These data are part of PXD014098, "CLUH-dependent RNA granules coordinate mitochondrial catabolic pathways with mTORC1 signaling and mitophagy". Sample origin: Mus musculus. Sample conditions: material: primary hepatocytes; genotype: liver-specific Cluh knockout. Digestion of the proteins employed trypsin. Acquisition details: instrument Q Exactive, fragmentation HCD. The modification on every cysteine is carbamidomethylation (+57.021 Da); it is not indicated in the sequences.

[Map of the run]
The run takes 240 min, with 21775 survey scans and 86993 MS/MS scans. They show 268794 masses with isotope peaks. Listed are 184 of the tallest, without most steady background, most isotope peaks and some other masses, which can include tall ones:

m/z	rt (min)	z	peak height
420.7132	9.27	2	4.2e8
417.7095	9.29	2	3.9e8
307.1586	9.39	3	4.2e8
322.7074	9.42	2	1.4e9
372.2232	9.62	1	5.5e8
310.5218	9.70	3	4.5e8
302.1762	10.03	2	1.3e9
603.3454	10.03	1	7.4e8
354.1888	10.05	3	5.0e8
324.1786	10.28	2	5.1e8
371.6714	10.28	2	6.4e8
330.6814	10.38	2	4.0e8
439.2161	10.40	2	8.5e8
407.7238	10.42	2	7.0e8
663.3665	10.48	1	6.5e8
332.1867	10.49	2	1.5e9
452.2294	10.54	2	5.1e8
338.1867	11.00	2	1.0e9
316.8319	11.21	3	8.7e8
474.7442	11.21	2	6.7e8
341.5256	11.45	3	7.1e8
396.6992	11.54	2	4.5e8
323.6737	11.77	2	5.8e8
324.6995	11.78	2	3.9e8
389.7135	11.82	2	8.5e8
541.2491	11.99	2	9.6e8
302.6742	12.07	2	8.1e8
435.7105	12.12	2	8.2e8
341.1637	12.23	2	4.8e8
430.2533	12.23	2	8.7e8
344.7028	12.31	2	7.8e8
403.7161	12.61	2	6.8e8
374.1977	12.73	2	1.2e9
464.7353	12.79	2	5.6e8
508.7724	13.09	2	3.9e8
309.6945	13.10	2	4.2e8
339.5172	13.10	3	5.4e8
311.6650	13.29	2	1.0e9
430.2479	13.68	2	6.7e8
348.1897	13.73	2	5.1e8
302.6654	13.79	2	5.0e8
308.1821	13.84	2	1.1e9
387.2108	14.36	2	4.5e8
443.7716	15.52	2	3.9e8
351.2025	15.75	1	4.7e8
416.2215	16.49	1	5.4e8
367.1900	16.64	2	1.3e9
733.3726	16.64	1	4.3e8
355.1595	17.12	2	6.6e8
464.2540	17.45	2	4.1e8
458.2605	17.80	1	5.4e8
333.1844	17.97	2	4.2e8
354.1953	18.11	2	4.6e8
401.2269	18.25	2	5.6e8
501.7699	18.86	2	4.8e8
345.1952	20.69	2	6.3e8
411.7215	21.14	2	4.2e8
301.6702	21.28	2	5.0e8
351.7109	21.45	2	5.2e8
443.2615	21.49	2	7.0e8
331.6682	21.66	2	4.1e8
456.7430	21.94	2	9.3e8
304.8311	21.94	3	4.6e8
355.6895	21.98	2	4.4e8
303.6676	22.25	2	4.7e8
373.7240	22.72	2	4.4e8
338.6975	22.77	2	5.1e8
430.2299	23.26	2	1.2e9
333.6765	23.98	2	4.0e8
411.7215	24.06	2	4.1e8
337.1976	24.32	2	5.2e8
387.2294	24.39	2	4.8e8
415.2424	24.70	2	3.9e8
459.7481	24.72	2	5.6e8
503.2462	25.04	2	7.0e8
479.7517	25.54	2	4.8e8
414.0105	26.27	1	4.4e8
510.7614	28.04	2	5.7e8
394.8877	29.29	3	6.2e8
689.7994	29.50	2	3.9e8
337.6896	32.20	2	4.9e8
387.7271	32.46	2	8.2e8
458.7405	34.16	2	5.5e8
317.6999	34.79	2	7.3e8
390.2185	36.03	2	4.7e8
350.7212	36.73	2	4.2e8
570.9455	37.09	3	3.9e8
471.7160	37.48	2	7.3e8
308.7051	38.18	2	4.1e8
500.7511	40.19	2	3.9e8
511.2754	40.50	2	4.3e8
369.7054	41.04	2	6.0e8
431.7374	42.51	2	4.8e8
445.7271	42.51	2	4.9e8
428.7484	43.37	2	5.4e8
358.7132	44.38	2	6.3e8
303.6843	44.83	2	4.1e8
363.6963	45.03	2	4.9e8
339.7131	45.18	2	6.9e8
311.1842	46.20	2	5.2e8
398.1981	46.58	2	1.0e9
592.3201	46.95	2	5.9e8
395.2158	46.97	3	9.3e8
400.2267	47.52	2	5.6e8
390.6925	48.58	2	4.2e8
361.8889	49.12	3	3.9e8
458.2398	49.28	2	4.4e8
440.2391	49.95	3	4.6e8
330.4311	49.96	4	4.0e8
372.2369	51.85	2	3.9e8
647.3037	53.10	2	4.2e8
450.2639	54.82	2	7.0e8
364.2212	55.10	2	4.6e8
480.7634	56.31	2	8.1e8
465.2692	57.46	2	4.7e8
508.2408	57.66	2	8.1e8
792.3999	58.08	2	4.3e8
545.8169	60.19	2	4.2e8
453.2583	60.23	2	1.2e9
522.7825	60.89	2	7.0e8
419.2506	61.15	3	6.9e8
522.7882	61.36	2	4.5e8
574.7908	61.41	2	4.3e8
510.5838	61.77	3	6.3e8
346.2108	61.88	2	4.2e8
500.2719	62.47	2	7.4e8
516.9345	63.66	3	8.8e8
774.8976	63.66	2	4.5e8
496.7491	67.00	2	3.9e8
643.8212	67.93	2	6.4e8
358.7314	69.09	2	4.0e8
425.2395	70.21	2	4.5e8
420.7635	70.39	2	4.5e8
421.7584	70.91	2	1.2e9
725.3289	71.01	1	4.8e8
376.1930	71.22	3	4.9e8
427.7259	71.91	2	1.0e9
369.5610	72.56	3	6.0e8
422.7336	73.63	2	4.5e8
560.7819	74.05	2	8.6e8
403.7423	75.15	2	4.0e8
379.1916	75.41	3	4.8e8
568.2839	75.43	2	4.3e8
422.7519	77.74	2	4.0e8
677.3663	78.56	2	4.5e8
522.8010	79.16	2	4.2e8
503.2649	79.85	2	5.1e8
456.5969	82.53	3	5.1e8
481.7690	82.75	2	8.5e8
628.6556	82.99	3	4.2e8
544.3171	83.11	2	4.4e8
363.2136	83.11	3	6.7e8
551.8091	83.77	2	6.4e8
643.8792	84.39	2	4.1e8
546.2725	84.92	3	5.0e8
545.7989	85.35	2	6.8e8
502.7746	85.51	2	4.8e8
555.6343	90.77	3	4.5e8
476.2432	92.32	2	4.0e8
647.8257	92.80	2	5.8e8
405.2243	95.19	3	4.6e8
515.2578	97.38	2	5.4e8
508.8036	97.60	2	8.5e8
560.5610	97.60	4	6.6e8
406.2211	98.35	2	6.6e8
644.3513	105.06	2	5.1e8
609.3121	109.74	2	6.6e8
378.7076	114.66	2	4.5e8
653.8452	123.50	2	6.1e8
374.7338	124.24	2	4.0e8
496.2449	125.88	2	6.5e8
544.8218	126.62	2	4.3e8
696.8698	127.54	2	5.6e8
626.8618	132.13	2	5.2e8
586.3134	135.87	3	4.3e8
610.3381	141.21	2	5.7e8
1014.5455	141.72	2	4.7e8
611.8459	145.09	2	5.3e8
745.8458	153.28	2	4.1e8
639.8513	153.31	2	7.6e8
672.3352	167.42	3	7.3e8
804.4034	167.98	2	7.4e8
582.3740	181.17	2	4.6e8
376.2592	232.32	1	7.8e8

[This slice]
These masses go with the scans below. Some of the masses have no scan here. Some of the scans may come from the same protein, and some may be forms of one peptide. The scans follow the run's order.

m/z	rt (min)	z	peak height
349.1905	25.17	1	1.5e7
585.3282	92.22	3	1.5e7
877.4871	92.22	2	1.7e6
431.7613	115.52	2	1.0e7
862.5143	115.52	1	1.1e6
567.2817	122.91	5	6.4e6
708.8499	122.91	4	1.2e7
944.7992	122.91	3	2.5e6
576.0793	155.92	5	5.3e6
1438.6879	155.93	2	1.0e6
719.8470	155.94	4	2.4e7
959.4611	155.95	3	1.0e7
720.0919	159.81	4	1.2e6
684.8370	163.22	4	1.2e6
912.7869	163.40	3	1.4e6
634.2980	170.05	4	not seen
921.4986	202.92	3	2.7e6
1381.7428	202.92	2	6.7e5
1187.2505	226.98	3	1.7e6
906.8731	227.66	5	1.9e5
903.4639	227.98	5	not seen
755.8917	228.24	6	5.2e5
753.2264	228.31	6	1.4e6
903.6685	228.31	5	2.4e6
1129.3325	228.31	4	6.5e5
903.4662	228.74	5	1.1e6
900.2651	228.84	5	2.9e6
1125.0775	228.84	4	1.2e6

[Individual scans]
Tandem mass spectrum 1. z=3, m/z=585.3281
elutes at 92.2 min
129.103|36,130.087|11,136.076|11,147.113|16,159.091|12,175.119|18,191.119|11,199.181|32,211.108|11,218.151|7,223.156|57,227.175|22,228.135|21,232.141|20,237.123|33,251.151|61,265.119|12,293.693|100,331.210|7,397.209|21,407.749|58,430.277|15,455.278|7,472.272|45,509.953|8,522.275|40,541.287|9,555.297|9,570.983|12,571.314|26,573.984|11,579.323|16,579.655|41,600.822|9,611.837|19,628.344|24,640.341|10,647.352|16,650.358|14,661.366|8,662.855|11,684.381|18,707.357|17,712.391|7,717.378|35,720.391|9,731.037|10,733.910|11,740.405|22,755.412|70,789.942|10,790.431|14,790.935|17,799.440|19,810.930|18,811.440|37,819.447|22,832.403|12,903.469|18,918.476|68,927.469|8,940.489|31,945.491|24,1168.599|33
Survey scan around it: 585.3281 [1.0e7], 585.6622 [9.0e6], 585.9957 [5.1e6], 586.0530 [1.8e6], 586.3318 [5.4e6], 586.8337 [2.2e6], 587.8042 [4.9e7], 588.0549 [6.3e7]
Best hit: VQARVQEEIDRVVGR - confident, 99%
From: Cytochrome P450 2F2 (Cyp2f2, P33267)
Assigned peaks: y1 175.12, y2 232.14, y3 331.21, y4 430.28, y5++ 293.69, y7++ 407.75, y8++ 472.27, y10++ 600.82, y11++ 650.36, b2 228.14, b4 455.28, b7 811.44, b8 940.49, b10 1168.60, b11++ 662.86, b12++ 712.39, b14++ 790.43, y6-NH3 684.38, y13-NH3++ 755.41, y14-NH3++ 819.45, b2-NH3 211.11, p-H2O+++ 579.32, p-NH3+++ 579.66, b14++ 13C 790.94

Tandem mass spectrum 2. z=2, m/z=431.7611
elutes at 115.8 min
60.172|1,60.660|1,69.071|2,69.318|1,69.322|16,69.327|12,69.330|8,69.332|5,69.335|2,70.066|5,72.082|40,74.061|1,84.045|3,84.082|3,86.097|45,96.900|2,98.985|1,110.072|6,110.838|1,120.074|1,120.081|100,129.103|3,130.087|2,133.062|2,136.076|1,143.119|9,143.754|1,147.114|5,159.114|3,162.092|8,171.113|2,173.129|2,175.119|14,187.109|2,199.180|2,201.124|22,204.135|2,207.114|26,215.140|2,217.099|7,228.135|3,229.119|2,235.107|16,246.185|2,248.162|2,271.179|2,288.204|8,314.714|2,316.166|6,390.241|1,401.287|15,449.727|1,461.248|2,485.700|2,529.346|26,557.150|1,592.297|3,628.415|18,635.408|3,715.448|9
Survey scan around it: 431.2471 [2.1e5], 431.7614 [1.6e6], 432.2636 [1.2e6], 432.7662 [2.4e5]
Best hit: FSVQILR - confident, 99%
From: Cytochrome P450 2F2 (Cyp2f2, P33267)
Assigned peaks: y1 175.12, y2 288.20, y3 401.29, y4 529.35, y5 628.42, y5++ 314.71, y6 715.45, b2 235.11, y2-NH3 271.18, b2-H2O 217.10, b3-H2O 316.17, a2 207.11, int(SV-CO) 159.11, int(SV) 187.11, int(VQ) 228.14, Imm-V 72.08, Imm-Q-NH3 84.05, Imm-L/I 86.10, Imm-F 120.08

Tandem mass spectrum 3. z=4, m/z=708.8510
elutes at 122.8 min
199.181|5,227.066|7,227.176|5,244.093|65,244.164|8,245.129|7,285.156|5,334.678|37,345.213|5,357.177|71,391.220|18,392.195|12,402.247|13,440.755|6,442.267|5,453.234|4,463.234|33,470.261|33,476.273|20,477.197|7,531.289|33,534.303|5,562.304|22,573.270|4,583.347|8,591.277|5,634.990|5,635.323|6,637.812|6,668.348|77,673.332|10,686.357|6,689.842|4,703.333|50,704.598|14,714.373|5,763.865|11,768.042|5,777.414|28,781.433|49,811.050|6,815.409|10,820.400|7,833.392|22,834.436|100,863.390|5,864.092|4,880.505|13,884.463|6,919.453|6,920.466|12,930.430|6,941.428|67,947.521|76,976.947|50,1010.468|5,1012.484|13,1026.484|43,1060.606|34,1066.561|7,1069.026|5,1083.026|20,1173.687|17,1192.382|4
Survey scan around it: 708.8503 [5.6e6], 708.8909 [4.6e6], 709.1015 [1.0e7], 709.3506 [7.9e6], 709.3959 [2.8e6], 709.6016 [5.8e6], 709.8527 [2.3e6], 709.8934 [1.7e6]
Best hit: SRMPTLEDRTSMPYTDAVIHEVQR - confident, 99%
From: Cytochrome P450 2F2 (Cyp2f2, P33267)
Assigned peaks: y3 402.25, y4 531.29, y5 668.35, y5++ 334.68, y6 781.43, y6++ 391.22, y7 880.51, y7++ 440.76, y8++ 476.27, y9 1066.56, y12++ 714.37, y16+++ 634.99, y17+++ 673.33, b7 815.41, b8 930.43, b11++ 637.81, b12++ 703.33, b14++ 833.39, b16++ 941.43, b17++ 976.95, b18++ 1026.48, b19++ 1083.03, b20+++ 768.04, b21+++ 811.05, p-NH3++++ 704.60, int(PYTD) 477.20, y16+++ 13C 635.32
Likely co-fragmented peptide: DQLLLGPTYATPK [z=2] - b2 244.09, y2 244.16, y3 345.21, b3 357.18, b4 470.26, b5 583.35, y7 777.41, y8 834.44, y9 947.52, y10 1060.61, y11 1173.69

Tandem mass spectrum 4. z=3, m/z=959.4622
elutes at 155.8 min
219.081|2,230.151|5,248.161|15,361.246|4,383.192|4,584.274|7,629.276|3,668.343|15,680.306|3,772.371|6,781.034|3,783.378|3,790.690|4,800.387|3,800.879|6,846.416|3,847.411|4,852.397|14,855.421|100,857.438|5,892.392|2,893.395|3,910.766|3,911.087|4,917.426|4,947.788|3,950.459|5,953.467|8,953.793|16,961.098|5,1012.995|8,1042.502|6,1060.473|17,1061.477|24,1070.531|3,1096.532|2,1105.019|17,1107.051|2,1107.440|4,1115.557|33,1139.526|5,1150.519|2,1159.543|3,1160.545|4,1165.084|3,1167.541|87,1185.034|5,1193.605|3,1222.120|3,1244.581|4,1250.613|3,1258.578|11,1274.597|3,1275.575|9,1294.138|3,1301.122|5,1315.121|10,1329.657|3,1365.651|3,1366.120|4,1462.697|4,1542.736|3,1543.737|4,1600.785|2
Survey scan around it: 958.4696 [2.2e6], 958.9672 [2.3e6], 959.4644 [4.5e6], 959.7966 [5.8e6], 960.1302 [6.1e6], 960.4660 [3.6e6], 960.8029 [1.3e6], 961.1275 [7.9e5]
Best hit: SVREHQDSLDPNSPRDFIDCFLTK - fairly confident, 90%
From: Cytochrome P450 2F2 (Cyp2f2, P33267)
Assigned peaks: y2 248.16, y3 361.25, y5 668.34, y6 783.38, y14++ 855.42, y17++ 1013.00, b7 852.40, b10 1167.54, b10++ 584.27, b16++ 917.43, b19++ 1105.02, b20++ 1185.03, b21++ 1258.58, b22++ 1315.12, b23++ 1365.65, y2-H2O 230.15, y14-H2O++ 846.42, b10-NH3 1150.52, p-H2O+++ 953.47, p-NH3+++ 953.79

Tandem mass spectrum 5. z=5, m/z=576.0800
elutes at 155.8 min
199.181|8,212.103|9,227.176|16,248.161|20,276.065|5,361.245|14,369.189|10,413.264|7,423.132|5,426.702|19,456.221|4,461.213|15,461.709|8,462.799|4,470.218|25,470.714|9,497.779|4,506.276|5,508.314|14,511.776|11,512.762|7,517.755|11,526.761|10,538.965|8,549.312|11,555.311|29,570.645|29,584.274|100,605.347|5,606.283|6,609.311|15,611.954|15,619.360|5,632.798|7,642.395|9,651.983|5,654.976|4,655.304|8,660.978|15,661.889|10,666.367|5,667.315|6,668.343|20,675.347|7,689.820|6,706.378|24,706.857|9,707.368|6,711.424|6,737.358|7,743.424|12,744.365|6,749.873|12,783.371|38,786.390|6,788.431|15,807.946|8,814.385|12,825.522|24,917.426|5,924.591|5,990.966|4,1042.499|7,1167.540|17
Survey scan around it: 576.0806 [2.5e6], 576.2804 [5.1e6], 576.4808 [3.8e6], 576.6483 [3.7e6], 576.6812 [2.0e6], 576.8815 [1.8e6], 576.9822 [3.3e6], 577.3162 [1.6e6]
The same neutral mass as scan 4, in a different charge state and at about the same time. Shared peaks include that scan's b10, b10++, b16++, y2, y3, y5 and y6.
Best hit: SVREHQDSLDPNSPRDFIDCFLTK - confident, 99%
From: Cytochrome P450 2F2 (Cyp2f2, P33267)
Assigned peaks: y2 248.16, y3 361.25, y4 508.31, y5 668.34, y6 783.37, y12++ 749.87, b5 609.31, b6++ 369.19, b7++ 426.70, b8++ 470.22, b9++ 526.76, b10 1167.54, b10++ 584.27, b11++ 632.80, b12++ 689.82, b16++ 917.43, b16+++ 611.95, b17++ 990.97, b17+++ 660.98, b8-H2O++ 461.21, b8-NH3++ 461.71, b9-H2O++ 517.76, int(PN) 212.10, int(DC) 276.07, int(DCF) 423.13, int(SPRD) 456.22, int(PNSPRD) 667.32, int(PRDFID) 744.37

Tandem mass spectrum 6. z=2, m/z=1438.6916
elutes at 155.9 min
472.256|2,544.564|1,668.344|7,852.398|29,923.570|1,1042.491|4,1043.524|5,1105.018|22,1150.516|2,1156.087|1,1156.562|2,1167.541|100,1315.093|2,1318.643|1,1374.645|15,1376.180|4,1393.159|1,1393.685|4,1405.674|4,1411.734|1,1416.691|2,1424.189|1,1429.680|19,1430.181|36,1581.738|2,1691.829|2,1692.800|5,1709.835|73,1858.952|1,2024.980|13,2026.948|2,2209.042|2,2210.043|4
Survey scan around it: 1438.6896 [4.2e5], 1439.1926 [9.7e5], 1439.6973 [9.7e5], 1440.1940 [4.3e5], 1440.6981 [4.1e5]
Same neutral mass as scan 4, in a different charge state and at about the same time. The peaks in common include that scan's b7, b10, b19++ and y5.
Best hit: SVREHQDSLDPNSPRDFIDCFLTK - fairly confident, 90%
From: Cytochrome P450 2F2 (Cyp2f2, P33267)
Assigned peaks: y5 668.34, y8 1043.52, y14 1709.84, y17 2024.98, b4 472.26, b7 852.40, b10 1167.54, b19 2209.04, b19++ 1105.02, y11-H2O 1393.69, y14-H2O 1691.83, y14-NH3 1692.80, b10-NH3 1150.52, p-H2O++ 1429.68, p-NH3++ 1430.18, b19 13C 2210.04

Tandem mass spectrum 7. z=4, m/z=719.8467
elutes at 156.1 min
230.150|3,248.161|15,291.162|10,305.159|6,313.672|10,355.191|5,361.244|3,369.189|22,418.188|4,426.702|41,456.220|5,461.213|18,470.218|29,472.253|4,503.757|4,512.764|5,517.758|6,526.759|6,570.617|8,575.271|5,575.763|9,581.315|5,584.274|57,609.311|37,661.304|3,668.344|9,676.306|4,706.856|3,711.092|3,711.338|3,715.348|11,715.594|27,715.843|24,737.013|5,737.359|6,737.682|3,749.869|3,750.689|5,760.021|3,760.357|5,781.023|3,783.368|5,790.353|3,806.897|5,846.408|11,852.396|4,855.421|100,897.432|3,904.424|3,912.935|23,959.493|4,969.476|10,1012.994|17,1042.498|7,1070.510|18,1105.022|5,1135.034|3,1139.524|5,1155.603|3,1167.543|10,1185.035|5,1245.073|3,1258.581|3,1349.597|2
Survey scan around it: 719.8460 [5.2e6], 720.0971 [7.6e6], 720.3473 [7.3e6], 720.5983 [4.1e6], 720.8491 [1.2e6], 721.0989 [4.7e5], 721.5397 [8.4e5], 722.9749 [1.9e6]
Same neutral mass as scan 5, at another charge and at about the same time. The peaks in common include that scan's b9++, b10, b10++, y2, y3, y5, y6 and y12++.
Best hit: SVREHQDSLDPNSPRDFIDCFLTK - confident, 99%
From: Cytochrome P450 2F2 (Cyp2f2, P33267)
Assigned peaks: y2 248.16, y3 361.24, y5 668.34, y6 783.37, y12++ 749.87, y13++ 806.90, y14++ 855.42, y14+++ 570.62, y15++ 912.94, y16++ 969.48, y17++ 1012.99, y18++ 1070.51, y22+++ 897.43, b4 472.25, b5 609.31, b5++ 305.16, b6++ 369.19, b7 852.40, b7++ 426.70, b8++ 470.22, b9++ 526.76, b10 1167.54, b10++ 584.27, b19++ 1105.02, b19+++ 737.01, b20++ 1185.04, b20+++ 790.35, y2-H2O 230.15, y14-H2O++ 846.41, y15-NH3++ 904.42, b7-NH3++ 418.19, b8-H2O++ 461.21, b9-H2O++ 517.76, b10-H2O++ 575.27, b10-NH3++ 575.76, a5 581.32, p-H2O++++ 715.35, p-NH3++++ 715.59, int(SPRD) 456.22, p-NH3++++ 13C 715.84

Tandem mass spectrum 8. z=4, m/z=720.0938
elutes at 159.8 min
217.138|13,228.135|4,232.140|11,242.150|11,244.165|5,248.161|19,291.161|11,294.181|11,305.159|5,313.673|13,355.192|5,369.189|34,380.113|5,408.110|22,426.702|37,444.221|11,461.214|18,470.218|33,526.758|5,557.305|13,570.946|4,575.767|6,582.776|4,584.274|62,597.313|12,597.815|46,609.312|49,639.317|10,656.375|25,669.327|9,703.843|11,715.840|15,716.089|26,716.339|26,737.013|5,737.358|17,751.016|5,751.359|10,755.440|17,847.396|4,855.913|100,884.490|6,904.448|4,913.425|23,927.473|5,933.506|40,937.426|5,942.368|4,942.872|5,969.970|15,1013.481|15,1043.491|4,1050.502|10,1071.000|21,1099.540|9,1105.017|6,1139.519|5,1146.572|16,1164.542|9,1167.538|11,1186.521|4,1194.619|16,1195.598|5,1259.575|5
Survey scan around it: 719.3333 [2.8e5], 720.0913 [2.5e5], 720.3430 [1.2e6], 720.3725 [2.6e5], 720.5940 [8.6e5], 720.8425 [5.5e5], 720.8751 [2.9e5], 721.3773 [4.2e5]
Best hit: unknown

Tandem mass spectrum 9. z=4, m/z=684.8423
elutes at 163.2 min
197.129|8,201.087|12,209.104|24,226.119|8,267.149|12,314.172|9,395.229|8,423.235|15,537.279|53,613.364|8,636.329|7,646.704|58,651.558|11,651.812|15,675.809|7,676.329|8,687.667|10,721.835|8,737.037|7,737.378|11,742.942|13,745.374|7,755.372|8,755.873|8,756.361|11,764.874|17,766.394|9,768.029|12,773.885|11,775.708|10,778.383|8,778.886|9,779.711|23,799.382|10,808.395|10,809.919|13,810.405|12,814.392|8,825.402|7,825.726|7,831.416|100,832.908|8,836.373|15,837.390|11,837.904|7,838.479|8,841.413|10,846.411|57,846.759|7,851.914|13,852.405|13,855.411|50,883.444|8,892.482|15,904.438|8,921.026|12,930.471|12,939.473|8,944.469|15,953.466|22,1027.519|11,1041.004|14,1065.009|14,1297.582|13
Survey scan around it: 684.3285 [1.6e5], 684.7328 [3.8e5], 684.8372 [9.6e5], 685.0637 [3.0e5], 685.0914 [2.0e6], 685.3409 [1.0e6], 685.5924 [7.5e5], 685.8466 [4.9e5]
Best hit: EALVDKGEEFSGRGAYPVFFNFTR - confident, 99%
From: Cytochrome P450 2F2 (Cyp2f2, P33267)
Assigned peaks: y3 423.24, y4 537.28, y6 831.42, y7 930.47, y8 1027.52, y13++ 766.39, y14++ 809.92, y15++ 883.44, y18++ 1041.00, y19+++ 737.04, y21+++ 808.40, b2 201.09, b3 314.17, b15++ 773.89, b16++ 855.41, b18++ 953.47, y6-NH3 814.39, b4-H2O 395.23, b8-NH3 825.40, b15-H2O++ 764.87, b16-H2O++ 846.41, b18-H2O++ 944.47, int(PV) 197.13, y19+++ 13C 737.38

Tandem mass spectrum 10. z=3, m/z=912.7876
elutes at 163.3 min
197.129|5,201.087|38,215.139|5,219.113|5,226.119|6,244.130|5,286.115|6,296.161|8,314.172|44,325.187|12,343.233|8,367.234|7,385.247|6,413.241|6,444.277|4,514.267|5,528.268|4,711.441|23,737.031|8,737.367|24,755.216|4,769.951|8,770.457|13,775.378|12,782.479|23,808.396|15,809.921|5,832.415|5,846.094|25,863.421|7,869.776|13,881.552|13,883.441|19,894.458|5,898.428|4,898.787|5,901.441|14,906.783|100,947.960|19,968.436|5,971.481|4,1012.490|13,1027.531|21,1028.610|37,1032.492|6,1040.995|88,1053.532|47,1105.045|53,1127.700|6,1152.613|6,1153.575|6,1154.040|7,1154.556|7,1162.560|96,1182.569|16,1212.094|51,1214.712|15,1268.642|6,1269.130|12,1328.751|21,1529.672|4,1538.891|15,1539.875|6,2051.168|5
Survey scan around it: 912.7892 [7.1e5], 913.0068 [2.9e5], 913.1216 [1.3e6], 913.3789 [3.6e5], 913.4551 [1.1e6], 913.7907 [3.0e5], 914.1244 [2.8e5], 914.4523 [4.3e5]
Same neutral mass as scan 9, in a different charge state and at about the same time. Shared peaks include that scan's b2, b3, y8, y14++, y15++, y18++ and y21+++.
Best hit: EALVDKGEEFSGRGAYPVFFNFTR - fairly confident, 90%
From: Cytochrome P450 2F2 (Cyp2f2, P33267)
Assigned peaks: y8 1027.53, y8++ 514.27, y14++ 809.92, y15++ 883.44, y16++ 947.96, y17++ 1012.49, y18++ 1041.00, y19++ 1105.05, y20++ 1162.56, y21++ 1212.09, y21+++ 808.40, y22++ 1268.64, y22+++ 846.09, y23+++ 869.78, b2 201.09, b3 314.17, b4 413.24, b5 528.27, b9 971.48, y18-NH3++ 1032.49, y20-H2O++ 1153.58, y20-NH3++ 1154.04, b3-H2O 296.16, a4 385.25, p-H2O+++ 906.78, int(PV) 197.13, int(DK) 244.13

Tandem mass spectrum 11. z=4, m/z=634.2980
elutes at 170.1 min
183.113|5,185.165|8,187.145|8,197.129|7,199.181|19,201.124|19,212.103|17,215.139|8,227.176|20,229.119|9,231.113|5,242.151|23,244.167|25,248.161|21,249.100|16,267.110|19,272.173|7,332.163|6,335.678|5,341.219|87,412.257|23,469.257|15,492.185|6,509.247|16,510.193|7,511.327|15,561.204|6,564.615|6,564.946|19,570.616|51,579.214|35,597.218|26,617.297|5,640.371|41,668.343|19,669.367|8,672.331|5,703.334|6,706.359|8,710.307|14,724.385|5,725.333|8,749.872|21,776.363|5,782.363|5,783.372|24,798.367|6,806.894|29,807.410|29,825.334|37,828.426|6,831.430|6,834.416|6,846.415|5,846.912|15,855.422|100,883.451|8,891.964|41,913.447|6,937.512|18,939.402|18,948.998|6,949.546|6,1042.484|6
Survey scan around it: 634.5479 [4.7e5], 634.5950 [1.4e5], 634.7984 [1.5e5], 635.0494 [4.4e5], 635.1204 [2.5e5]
Against scan 7, this peptide measures about 342.19 Da lighter. Shared peaks include that scan's y2, y5, y6, y12++, y13++, y14++ and y14+++. Moved by the same mass: that scan's b5 to 267.11 (b2 here), b7 to 510.19 (b4 here), b10 to 825.33 (b7 here).
Best hit: EHQDSLDPNSPRDFIDCFLTK - confident, 99%
From: Cytochrome P450 2F2 (Cyp2f2, P33267)
Assigned peaks: y2 248.16, y5 668.34, y6 783.37, y11++ 706.36, y12++ 749.87, y13++ 806.89, y14++ 855.42, y14+++ 570.62, b2 267.11, b4 510.19, b5 597.22, b6 710.31, b7 825.33, y14-H2O++ 846.42, y14-NH3++ 846.91, b2-H2O 249.10, b4-H2O 492.19, b5-H2O 579.21, int(SL-H2O) 183.11, int(LT-CO) 187.15, int(LT-H2O) 197.13, int(SL) 201.12, int(PN) 212.10, int(LT) 215.14, int(LD) 229.12

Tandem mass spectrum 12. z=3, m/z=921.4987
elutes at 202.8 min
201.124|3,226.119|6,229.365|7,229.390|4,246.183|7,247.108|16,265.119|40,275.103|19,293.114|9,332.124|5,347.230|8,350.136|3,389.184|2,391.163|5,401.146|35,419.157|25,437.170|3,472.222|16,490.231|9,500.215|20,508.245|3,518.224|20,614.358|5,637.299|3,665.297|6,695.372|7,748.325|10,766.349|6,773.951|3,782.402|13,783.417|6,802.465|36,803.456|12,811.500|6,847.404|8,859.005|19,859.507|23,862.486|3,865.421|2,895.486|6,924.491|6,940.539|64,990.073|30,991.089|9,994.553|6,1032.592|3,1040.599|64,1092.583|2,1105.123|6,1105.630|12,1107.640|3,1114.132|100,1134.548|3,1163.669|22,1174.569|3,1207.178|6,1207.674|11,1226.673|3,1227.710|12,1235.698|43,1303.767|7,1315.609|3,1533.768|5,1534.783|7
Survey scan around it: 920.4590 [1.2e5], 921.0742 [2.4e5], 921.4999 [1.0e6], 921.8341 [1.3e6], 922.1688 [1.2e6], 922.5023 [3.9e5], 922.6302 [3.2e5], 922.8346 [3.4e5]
Best hit: EYGSVFTVYLGSRPVIVLSGYQTVK - confident, 99%
From: Cytochrome P450 2F2 (Cyp2f2, P33267)
Assigned peaks: y2 246.18, y3 347.23, y6 695.37, y7 782.40, y8 895.49, y9 994.55, y10 1107.64, y12 1303.77, y14++ 773.95, y15++ 802.47, y16++ 859.01, y17++ 940.54, y18++ 990.07, y19++ 1040.60, y20++ 1114.13, y21++ 1163.67, y22++ 1207.18, y23++ 1235.70, b2 293.11, b3 350.14, b4 437.17, y20-H2O++ 1105.12, y20-NH3++ 1105.63, y23-H2O++ 1226.67, b2-H2O 275.10, b3-H2O 332.12, b4-H2O 419.16, b5-H2O 518.22, b6-H2O 665.30, b7-H2O 766.35, b8-H2O 865.42, a2 265.12, int(TV) 201.12, y16++ 13C 859.51, y22++ 13C 1207.67

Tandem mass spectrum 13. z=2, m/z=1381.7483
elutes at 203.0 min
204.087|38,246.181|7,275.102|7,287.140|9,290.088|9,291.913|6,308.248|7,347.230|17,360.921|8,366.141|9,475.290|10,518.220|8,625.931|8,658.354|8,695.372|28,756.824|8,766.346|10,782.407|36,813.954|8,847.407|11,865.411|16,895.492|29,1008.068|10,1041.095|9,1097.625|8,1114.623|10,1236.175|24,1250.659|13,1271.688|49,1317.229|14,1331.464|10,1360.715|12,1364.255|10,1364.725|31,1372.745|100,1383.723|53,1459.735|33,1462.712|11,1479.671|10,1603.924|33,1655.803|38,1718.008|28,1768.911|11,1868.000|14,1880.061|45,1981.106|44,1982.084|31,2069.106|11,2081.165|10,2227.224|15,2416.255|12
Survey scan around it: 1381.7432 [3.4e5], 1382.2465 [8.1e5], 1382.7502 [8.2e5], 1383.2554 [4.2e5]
The same neutral mass as scan 12, at another charge and at about the same time. The peaks in common include that scan's y2, y3, y6, y7 and y8.
Best hit: EYGSVFTVYLGSRPVIVLSGYQTVK - confident, 99%
From: Cytochrome P450 2F2 (Cyp2f2, P33267)
Assigned peaks: y2 246.18, y3 347.23, y4 475.29, y6 695.37, y7 782.41, y8 895.49, y15 1603.92, y17 1880.06, y20 2227.22, y24++ 1317.23, b13 1459.74, b16 1768.91, b17 1868.00, b18 1981.11, b22 2416.26, b2-H2O 275.10, b5-H2O 518.22, b7-H2O 766.35, b8-H2O 865.41, b23-NH3++ 1250.66, p-H2O++ 1372.75

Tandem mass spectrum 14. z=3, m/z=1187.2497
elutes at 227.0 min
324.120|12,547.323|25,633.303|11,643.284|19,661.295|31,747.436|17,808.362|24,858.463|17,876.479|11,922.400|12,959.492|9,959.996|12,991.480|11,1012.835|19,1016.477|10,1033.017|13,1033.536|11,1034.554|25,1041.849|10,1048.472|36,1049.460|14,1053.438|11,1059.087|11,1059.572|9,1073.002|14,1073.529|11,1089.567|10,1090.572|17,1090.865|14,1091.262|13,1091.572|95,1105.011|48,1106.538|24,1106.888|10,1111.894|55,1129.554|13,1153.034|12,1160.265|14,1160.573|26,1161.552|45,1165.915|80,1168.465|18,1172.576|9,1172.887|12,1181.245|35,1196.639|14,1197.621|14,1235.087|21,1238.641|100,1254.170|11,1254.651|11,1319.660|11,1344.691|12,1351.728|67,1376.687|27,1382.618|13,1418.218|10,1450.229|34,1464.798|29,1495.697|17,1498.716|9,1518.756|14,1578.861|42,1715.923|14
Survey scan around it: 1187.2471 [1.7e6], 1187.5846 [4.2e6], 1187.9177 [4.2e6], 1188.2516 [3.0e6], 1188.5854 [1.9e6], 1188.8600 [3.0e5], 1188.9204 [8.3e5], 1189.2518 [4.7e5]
Best hit: [-17.0265]-QDPLSHFNMDTLLM[+15.9949]TTHNLLFGGTETVGTTLR - confident, 99%
From: Cytochrome P450 2F2 (Cyp2f2, P33267)
Assigned peaks: y5 547.32, y7 747.44, y8 876.48, y10 1034.55, y11 1091.57, y12 1238.64, y13 1351.73, y14 1464.80, y15 1578.86, y16 1715.92, y16++ 858.46, y18++ 959.49, y19++ 1033.02, y20++ 1089.57, y22++ 1196.64, y24++ 1319.66, y25++ 1376.69, y26++ 1450.23, y27++ 1518.76, y30+++ 1111.89, b3 324.12, b6 661.30, b7 808.36, b8 922.40, b9 1053.44, b10 1168.47, b12 1382.62, b13 1495.70, b18++ 1048.47, b19++ 1105.01, b20++ 1161.55, b21++ 1235.09, y25-CH4SO++ 1344.69, y26-CH4SO++ 1418.22, b6-H2O 643.28, b20-NH3++ 1153.03, b27-NH3++ 1498.72, a6 633.30, p-CH4SO+++ 1165.92, p-H2O+++ 1181.25, y18++ 13C 960.00

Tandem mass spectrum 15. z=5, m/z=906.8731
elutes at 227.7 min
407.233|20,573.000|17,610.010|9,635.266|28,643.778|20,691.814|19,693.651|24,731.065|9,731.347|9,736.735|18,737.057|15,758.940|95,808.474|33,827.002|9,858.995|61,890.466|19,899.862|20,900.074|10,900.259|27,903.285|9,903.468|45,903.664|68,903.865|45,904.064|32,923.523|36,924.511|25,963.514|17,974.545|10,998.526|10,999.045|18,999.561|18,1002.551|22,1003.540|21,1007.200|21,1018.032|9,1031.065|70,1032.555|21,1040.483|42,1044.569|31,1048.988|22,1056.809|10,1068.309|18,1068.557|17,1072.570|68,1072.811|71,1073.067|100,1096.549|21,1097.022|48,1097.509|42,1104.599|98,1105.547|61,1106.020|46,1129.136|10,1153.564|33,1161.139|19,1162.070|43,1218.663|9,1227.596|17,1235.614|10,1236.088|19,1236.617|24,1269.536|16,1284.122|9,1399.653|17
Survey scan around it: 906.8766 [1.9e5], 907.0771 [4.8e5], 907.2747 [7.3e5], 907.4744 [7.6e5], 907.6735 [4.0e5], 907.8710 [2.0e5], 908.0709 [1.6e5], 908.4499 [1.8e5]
Best hit: QDPLSHFNMDTLLMTTHNLLFGGTETVGTTLRHAFLILM[+15.9949]K - fairly confident, 90%
From: Cytochrome P450 2F2 (Cyp2f2, P33267)
Assigned peaks: y3 407.23, y13++ 758.94, y14++ 808.47, y15++ 859.00, y15+++ 573.00, y16++ 923.52, y18++ 1002.55, y19++ 1031.07, y20++ 1104.60, y20+++ 736.74, y21++ 1161.14, y28+++ 1044.57, b11++ 643.78, b12 1399.65, b18++ 1048.99, b20++ 1162.07, b21++ 1235.61, y15-CH4SO++ 827.00, y21-CH4SO++ 1129.14, b11-NH3 1269.54, b11-NH3++ 635.27, b12-NH3++ 691.81, b18-NH3++ 1040.48, b19-NH3++ 1097.02, b20-NH3++ 1153.56, b23-NH3++ 1284.12, p-NH3^5 903.47, p-NH3^5 13C 903.66, p-NH3^5 13C2 903.87, p-NH3^5 13C3 904.06

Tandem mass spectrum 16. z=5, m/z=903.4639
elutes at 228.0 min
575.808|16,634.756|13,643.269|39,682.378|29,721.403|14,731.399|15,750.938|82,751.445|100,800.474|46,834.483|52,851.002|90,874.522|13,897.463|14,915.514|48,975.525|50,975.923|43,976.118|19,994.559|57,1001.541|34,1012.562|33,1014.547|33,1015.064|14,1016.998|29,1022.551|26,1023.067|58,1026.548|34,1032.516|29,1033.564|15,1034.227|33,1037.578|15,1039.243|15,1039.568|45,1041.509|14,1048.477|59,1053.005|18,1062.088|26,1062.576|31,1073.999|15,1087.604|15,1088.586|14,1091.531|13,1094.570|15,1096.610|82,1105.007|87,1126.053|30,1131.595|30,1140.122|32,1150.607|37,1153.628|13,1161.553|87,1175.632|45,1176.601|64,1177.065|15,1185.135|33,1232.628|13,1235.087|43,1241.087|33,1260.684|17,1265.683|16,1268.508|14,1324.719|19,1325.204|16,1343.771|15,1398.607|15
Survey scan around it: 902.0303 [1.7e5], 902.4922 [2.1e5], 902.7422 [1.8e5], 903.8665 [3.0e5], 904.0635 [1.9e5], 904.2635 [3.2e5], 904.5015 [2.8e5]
Compared with scan 14, the neutral mass is about 953.56 Da heavier. Shared peaks include that scan's b18++, b19++, b20++ and b21++.
Best hit: [-17.0265]-QDPLSHFNM[+15.9949]DTLLMTTHNLLFGGTETVGTTLRHAFLILMK - leaning, 80% or [-17.0265]-QDPLSHFNMDTLLM[+15.9949]TTHNLLFGGTETVGTTLRHAFLILMK - doubtful, 5%
Localization is not certain.
From: Cytochrome P450 2F2 (Cyp2f2, P33267)
Assigned peaks, taking the likeliest candidate: y13++ 750.94, y14++ 800.47, y15++ 851.00, y16++ 915.51, y18++ 994.56, y19++ 1023.07, y19+++ 682.38, y20++ 1096.61, y20+++ 731.40, y27+++ 1001.54, y28+++ 1039.24, b11++ 643.27, b12 1398.61, b18++ 1048.48, b19++ 1105.01, b20++ 1161.55, b21++ 1235.09, b30+++ 1091.53, y19-NH3++ 1014.55, y20-H2O++ 1087.60, b11-NH3 1268.51, b11-NH3++ 634.76, y13++ 13C 751.45

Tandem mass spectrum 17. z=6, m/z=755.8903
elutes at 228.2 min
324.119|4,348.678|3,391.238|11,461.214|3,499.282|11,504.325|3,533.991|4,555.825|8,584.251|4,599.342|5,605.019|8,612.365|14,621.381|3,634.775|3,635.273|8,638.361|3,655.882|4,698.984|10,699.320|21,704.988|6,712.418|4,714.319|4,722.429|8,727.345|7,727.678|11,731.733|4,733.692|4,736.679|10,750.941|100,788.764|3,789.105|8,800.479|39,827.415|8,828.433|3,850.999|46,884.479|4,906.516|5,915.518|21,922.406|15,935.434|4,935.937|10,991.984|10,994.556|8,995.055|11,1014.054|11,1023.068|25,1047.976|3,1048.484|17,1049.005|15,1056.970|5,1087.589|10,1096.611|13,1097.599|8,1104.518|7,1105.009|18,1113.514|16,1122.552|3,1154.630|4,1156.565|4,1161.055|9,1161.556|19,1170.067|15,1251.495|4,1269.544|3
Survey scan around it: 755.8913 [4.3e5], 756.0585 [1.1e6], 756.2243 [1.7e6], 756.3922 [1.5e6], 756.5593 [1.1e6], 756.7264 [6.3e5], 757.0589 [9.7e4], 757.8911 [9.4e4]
Best hit: QDPLSHFNMDTLLM[+15.9949]TTHNLLFGGTETVGTTLRHAFLILMK - tentative, 55% or QDPLSHFNM[+15.9949]DTLLMTTHNLLFGGTETVGTTLRHAFLILMK - doubtful, 30%
Localization is not certain.
From: Cytochrome P450 2F2 (Cyp2f2, P33267)
Assigned peaks, taking the likeliest candidate: y3 391.24, y4 504.33, y10++ 621.38, y12++ 722.43, y13++ 750.94, y14++ 800.48, y14+++ 533.99, y15++ 851.00, y16++ 915.52, y18++ 994.56, y19++ 1023.07, y20++ 1096.61, b18++ 1056.97, b18+++ 704.99, b19++ 1113.51, b20++ 1170.07, y16-H2O++ 906.52, y19-H2O++ 1014.05, y20-H2O++ 1087.59, b3-NH3 324.12, b8-NH3 922.41, b8-H2O++ 461.21, b10-H2O++ 584.25, b11-H2O++ 634.78, b11-NH3++ 635.27, b18-H2O++ 1047.98, b19-H2O++ 1104.52, b19-NH3++ 1105.01, b20-H2O++ 1161.06, b20-NH3++ 1161.56, y18++ 13C 995.06

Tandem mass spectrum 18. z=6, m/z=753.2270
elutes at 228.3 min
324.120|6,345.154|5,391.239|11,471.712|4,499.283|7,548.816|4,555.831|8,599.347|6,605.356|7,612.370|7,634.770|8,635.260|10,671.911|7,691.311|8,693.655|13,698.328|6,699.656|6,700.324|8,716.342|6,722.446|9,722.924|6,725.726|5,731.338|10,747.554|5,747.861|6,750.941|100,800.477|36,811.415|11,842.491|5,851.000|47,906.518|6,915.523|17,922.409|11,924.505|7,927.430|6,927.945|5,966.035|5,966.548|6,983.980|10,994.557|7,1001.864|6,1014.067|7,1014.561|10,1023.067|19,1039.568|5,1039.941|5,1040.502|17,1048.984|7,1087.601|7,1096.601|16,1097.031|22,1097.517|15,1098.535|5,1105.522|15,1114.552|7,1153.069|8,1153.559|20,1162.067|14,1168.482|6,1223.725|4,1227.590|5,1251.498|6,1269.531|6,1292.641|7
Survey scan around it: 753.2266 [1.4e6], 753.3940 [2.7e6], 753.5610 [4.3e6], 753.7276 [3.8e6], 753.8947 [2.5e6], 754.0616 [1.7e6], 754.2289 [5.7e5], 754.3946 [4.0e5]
Compared with scan 15, the neutral mass is about 16.01 Da lighter. The peaks in common include scan 15's b18++ and b20++. Shifted by that mass, divided by the ion's charge: that scan's y13++ to 750.94, y14++ to 800.48, y15++ to 851.00, y16++ to 915.52, y18++ to 994.56.
Best hit: QDPLSHFNMDTLLMTTHNLLFGGTETVGTTLRHAFLILMK - fairly confident, 90%
From: Cytochrome P450 2F2 (Cyp2f2, P33267)
Assigned peaks: y3 391.24, y11++ 671.91, y13++ 750.94, y14++ 800.48, y15++ 851.00, y16++ 915.52, y18++ 994.56, y19++ 1023.07, y20++ 1096.60, b12++ 700.32, b18++ 1048.98, b18+++ 699.66, b19++ 1105.52, b20++ 1162.07, y15-NH3++ 842.49, y16-H2O++ 906.52, y19-H2O++ 1014.07, y19-NH3++ 1014.56, y20-H2O++ 1087.60, b3-NH3 324.12, b8-NH3 922.41, b10-NH3 1168.48, b11-NH3 1269.53, b11-H2O++ 634.77, b11-NH3++ 635.26, b12-H2O++ 691.31, b13-H2O++ 747.86, b20-H2O++ 1153.07, b20-NH3++ 1153.56

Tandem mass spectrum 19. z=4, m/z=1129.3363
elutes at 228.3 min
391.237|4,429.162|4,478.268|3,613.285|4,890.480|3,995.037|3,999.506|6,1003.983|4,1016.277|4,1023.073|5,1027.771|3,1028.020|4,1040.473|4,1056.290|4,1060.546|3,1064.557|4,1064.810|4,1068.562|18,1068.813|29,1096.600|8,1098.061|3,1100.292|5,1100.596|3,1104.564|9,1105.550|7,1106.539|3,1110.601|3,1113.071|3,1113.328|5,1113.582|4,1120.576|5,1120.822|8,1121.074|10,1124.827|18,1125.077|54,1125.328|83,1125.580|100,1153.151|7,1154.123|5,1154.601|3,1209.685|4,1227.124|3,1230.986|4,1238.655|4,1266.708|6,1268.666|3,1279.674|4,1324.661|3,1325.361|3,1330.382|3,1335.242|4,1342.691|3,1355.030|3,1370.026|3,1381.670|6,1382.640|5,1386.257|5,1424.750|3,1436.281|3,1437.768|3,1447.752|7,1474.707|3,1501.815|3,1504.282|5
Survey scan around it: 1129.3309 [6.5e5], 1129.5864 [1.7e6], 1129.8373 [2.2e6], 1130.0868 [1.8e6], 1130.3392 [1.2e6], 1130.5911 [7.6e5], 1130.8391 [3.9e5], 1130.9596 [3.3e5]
The same neutral mass as scan 18, at another charge and at about the same time. The peaks in common include scan 18's y3, y19++ and y20++.
Best hit: QDPLSHFNMDTLLMTTHNLLFGGTETVGTTLRHAFLILMK - fairly confident, 90%
From: Cytochrome P450 2F2 (Cyp2f2, P33267)
Assigned peaks: y3 391.24, y19++ 1023.07, y20++ 1096.60, y21++ 1153.15, y22++ 1209.69, y23++ 1266.71, y24++ 1335.24, y24+++ 890.48, y26++ 1436.28, y27++ 1501.82, y30+++ 1110.60, y34+++ 1279.67, y35+++ 1325.36, y38++++ 1068.56, y8-NH3++ 478.27, b18-NH3++ 1040.47, p-H2O++++ 1124.83, p-NH3++++ 1125.08, y38++++ 13C 1068.81, p-NH3++++ 13C 1125.33, p-NH3++++ 13C2 1125.58

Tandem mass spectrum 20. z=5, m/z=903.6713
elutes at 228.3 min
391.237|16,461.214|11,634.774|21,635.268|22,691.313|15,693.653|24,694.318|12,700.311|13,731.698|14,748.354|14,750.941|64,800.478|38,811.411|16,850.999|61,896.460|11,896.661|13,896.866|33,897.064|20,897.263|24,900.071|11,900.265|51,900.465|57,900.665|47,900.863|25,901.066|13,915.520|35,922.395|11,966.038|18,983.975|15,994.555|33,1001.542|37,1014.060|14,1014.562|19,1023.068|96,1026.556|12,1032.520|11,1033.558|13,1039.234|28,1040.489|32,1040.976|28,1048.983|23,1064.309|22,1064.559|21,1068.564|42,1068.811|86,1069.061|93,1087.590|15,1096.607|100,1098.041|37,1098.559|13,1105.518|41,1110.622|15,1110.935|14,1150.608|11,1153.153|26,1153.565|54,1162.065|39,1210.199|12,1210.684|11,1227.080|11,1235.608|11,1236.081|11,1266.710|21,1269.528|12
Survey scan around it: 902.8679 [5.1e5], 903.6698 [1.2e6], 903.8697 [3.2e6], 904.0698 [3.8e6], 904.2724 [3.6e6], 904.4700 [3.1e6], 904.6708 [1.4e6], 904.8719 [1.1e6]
Same neutral mass as scan 18, in a different charge state and at about the same time. Recurring here: scan 18's y3, y13++, y14++, y15++, y16++, y18++, y19++ and y20++.
Best hit: QDPLSHFNMDTLLMTTHNLLFGGTETVGTTLRHAFLILMK - fairly confident, 90%
From: Cytochrome P450 2F2 (Cyp2f2, P33267)
Assigned peaks: y3 391.24, y13++ 750.94, y14++ 800.48, y15++ 851.00, y16++ 915.52, y17++ 966.04, y18++ 994.56, y19++ 1023.07, y20++ 1096.61, y21++ 1153.15, y23++ 1266.71, y27+++ 1001.54, y28+++ 1039.23, y30+++ 1110.62, b12++ 700.31, b18++ 1048.98, b19++ 1105.52, b20++ 1162.07, b21++ 1235.61, y19-H2O++ 1014.06, y19-NH3++ 1014.56, y20-H2O++ 1087.59, b8-NH3 922.40, b8-H2O++ 461.21, b11-NH3 1269.53, b11-H2O++ 634.77, b11-NH3++ 635.27, b12-H2O++ 691.31, b13-NH3++ 748.35, b20-NH3++ 1153.57, b21-NH3++ 1227.08, p-H2O^5 900.07, p-NH3^5 900.27, p-NH3^5 13C 900.47, p-NH3^5 13C2 900.67, p-NH3^5 13C3 900.86

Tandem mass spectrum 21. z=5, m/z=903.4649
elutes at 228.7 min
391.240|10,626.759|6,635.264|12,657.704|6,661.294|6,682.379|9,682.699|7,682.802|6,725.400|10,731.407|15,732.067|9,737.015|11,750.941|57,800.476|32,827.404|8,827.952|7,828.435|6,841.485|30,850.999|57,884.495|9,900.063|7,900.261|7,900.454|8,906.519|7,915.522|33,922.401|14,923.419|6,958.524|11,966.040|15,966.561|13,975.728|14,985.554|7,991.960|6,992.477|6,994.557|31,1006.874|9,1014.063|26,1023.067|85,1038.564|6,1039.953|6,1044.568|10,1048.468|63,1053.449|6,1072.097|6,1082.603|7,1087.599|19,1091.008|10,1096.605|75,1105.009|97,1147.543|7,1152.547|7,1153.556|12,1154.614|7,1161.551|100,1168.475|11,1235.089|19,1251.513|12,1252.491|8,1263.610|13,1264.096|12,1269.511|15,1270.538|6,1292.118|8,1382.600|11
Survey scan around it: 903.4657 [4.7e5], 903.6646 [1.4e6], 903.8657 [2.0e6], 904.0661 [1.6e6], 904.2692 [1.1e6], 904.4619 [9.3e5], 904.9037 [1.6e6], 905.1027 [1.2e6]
Relative to scan 15, this peptide measures about 17.04 Da lighter. The peaks in common include that scan's y28+++. Shifted by that mass, divided by the ion's charge: that scan's b11++ to 635.26, b12 to 1382.60.
Best hit: [-17.0265]-QDPLSHFNMDTLLM[+15.9949]TTHNLLFGGTETVGTTLRHAFLILMK - fairly confident, 90%
From: Cytochrome P450 2F2 (Cyp2f2, P33267)
Assigned peaks: y3 391.24, y13++ 750.94, y14++ 800.48, y15++ 851.00, y16++ 915.52, y17++ 966.04, y18++ 994.56, y19++ 1023.07, y19+++ 682.38, y20++ 1096.61, y20+++ 731.41, y27+++ 1006.87, y28+++ 1044.57, b6 661.29, b8 922.40, b9 1053.45, b10 1168.48, b11 1269.51, b11++ 635.26, b12 1382.60, b18++ 1048.47, b19++ 1105.01, b19+++ 737.02, b20++ 1161.55, b21++ 1235.09, b22++ 1263.61, b23++ 1292.12, y16-H2O++ 906.52, y18-H2O++ 985.55, y19-H2O++ 1014.06, y20-H2O++ 1087.60, b11-H2O 1251.51, b11-NH3 1252.49, b11-NH3++ 626.76, b12-H2O++ 682.80, b18-NH3++ 1039.95, b20-H2O++ 1152.55, p-NH3^5 900.06, p-NH3^5 13C 900.26, p-NH3^5 13C2 900.45

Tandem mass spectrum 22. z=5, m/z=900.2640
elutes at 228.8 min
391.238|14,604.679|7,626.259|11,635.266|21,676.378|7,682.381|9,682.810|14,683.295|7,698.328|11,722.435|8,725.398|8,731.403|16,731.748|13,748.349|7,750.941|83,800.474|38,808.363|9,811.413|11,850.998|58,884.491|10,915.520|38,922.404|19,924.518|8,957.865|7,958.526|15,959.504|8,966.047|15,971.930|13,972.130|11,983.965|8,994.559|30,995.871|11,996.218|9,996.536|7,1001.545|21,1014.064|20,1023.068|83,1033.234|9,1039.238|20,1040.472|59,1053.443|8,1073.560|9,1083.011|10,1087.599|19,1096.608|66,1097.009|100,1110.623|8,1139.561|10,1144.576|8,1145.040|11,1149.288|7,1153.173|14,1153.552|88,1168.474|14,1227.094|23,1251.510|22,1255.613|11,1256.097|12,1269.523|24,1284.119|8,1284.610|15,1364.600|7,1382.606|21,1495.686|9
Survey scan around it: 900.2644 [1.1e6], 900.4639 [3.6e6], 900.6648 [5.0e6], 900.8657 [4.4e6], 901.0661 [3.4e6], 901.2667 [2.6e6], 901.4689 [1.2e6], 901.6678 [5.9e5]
Against scan 21, the neutral mass is about 16.00 Da lighter. The peaks in common include scan 21's y15++, y16++, y17++, y18++, y19++, y19+++, y20++ and y20+++. Shifted by that mass, divided by the ion's charge: that scan's b18++ to 1040.47, b19++ to 1097.01, b20++ to 1153.55, b21++ to 1227.09, b22++ to 1255.61.
Best hit: [-17.0265]-QDPLSHFNMDTLLMTTHNLLFGGTETVGTTLRHAFLILMK - confident, 99%
From: Cytochrome P450 2F2 (Cyp2f2, P33267)
Assigned peaks: y3 391.24, y12++ 722.44, y13++ 750.94, y14++ 800.47, y15++ 851.00, y16++ 915.52, y17++ 966.05, y18++ 994.56, y19++ 1023.07, y19+++ 682.38, y20++ 1096.61, y20+++ 731.40, y26+++ 957.87, y27+++ 1001.55, y28+++ 1039.24, y30+++ 1110.62, b7 808.36, b8 922.40, b9 1053.44, b10 1168.47, b11 1269.52, b11++ 635.27, b12 1382.61, b13 1495.69, b13++ 748.35, b18++ 1040.47, b19++ 1097.01, b20++ 1153.55, b21++ 1227.09, b22++ 1255.61, b23++ 1284.12, y19-H2O++ 1014.06, y20-H2O++ 1087.60, b11-H2O 1251.51, b11-H2O++ 626.26, b12-H2O 1364.60, b12-H2O++ 682.81, b12-NH3++ 683.30, b20-NH3++ 1145.04, b23++ 13C 1284.61

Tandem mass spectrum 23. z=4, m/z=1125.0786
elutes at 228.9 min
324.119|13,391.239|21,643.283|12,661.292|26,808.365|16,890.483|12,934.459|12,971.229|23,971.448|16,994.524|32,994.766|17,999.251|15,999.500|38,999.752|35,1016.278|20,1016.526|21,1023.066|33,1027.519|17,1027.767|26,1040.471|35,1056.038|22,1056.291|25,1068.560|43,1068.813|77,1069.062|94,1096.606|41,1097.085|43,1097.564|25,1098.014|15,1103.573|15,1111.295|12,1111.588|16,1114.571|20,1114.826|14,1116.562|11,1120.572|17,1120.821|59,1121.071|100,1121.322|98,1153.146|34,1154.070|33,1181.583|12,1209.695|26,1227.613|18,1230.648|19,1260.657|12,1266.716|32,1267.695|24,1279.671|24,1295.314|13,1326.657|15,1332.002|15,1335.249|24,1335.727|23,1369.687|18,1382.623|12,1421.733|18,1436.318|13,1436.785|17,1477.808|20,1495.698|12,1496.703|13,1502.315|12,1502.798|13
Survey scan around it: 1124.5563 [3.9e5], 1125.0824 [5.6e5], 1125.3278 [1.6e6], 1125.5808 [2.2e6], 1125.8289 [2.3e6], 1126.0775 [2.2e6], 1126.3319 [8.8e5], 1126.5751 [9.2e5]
The same neutral mass as scan 22, at another charge and at about the same time. Recurring here: scan 22's b7, b12, b13, b18++, y3, y19++ and y20++.
Best hit: [-17.0265]-QDPLSHFNMDTLLMTTHNLLFGGTETVGTTLRHAFLILMK - fairly confident, 90%
From: Cytochrome P450 2F2 (Cyp2f2, P33267)
Assigned peaks: y3 391.24, y19++ 1023.07, y20++ 1096.61, y21++ 1153.15, y22++ 1209.70, y23++ 1266.72, y24++ 1335.25, y24+++ 890.48, y33+++ 1230.65, y34+++ 1279.67, y38++++ 1068.56, b3 324.12, b6 661.29, b7 808.37, b12 1382.62, b13 1495.70, b18++ 1040.47, b36+++ 1332.00, b37+++ 1369.69, b6-H2O 643.28, p-H2O++++ 1120.57, p-NH3++++ 1120.82, y38++++ 13C 1068.81, y38++++ 13C2 1069.06, p-NH3++++ 13C 1121.07, p-NH3++++ 13C2 1121.32, b13 13C 1496.70

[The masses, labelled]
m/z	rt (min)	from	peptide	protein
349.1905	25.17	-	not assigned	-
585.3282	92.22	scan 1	VQARVQEEIDRVVGR	Cyp2f2
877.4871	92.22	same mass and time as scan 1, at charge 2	VQARVQEEIDRVVGR	Cyp2f2
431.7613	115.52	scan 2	FSVQILR	Cyp2f2
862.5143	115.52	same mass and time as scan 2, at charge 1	FSVQILR	Cyp2f2
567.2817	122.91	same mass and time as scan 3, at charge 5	SRMPTLEDRTSMPYTDAVIHEVQR	Cyp2f2
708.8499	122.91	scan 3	SRMPTLEDRTSMPYTDAVIHEVQR	Cyp2f2
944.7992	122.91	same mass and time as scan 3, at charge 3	SRMPTLEDRTSMPYTDAVIHEVQR	Cyp2f2
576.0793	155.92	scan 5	SVREHQDSLDPNSPRDFIDCFLTK	Cyp2f2
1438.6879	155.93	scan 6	SVREHQDSLDPNSPRDFIDCFLTK	Cyp2f2
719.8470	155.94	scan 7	SVREHQDSLDPNSPRDFIDCFLTK	Cyp2f2
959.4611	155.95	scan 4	SVREHQDSLDPNSPRDFIDCFLTK	Cyp2f2
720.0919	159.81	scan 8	not assigned	-
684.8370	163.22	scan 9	EALVDKGEEFSGRGAYPVFFNFTR	Cyp2f2
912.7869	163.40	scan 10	EALVDKGEEFSGRGAYPVFFNFTR	Cyp2f2
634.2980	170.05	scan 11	EHQDSLDPNSPRDFIDCFLTK	Cyp2f2
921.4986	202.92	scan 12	EYGSVFTVYLGSRPVIVLSGYQTVK	Cyp2f2
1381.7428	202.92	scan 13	EYGSVFTVYLGSRPVIVLSGYQTVK	Cyp2f2
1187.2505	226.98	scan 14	[-17.0265]-QDPLSHFNMDTLLM[+15.9949]TTHNLLFGGTETVGTTLR	Cyp2f2
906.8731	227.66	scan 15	QDPLSHFNMDTLLMTTHNLLFGGTETVGTTLRHAFLILM[+15.9949]K	Cyp2f2
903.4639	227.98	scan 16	[-17.0265]-QDPLSHFNM[+15.9949]DTLLMTTHNLLFGGTETVGTTLRHAFLILMK (site uncertain)	Cyp2f2
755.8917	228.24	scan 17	QDPLSHFNMDTLLM[+15.9949]TTHNLLFGGTETVGTTLRHAFLILMK (site uncertain)	Cyp2f2
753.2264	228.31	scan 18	QDPLSHFNMDTLLMTTHNLLFGGTETVGTTLRHAFLILMK	Cyp2f2
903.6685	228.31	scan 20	QDPLSHFNMDTLLMTTHNLLFGGTETVGTTLRHAFLILMK	Cyp2f2
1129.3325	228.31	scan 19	QDPLSHFNMDTLLMTTHNLLFGGTETVGTTLRHAFLILMK	Cyp2f2
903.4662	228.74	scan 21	[-17.0265]-QDPLSHFNMDTLLM[+15.9949]TTHNLLFGGTETVGTTLRHAFLILMK	Cyp2f2
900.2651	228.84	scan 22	[-17.0265]-QDPLSHFNMDTLLMTTHNLLFGGTETVGTTLRHAFLILMK	Cyp2f2
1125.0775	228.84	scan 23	[-17.0265]-QDPLSHFNMDTLLMTTHNLLFGGTETVGTTLRHAFLILMK	Cyp2f2

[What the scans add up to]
- Scans 1, 2, 3, 4, 5, 6, 7, 9, 10, 11, 12, 13, 14, 15, 16, 17, 18, 19, 20, 21, 22 and 23: 9 peptides of Cytochrome P450 2F2 (Cyp2f2, P33267). These scans cover residues 61-109, 127-133, 248-271, 277-316 and 320-358 of its 491 residues.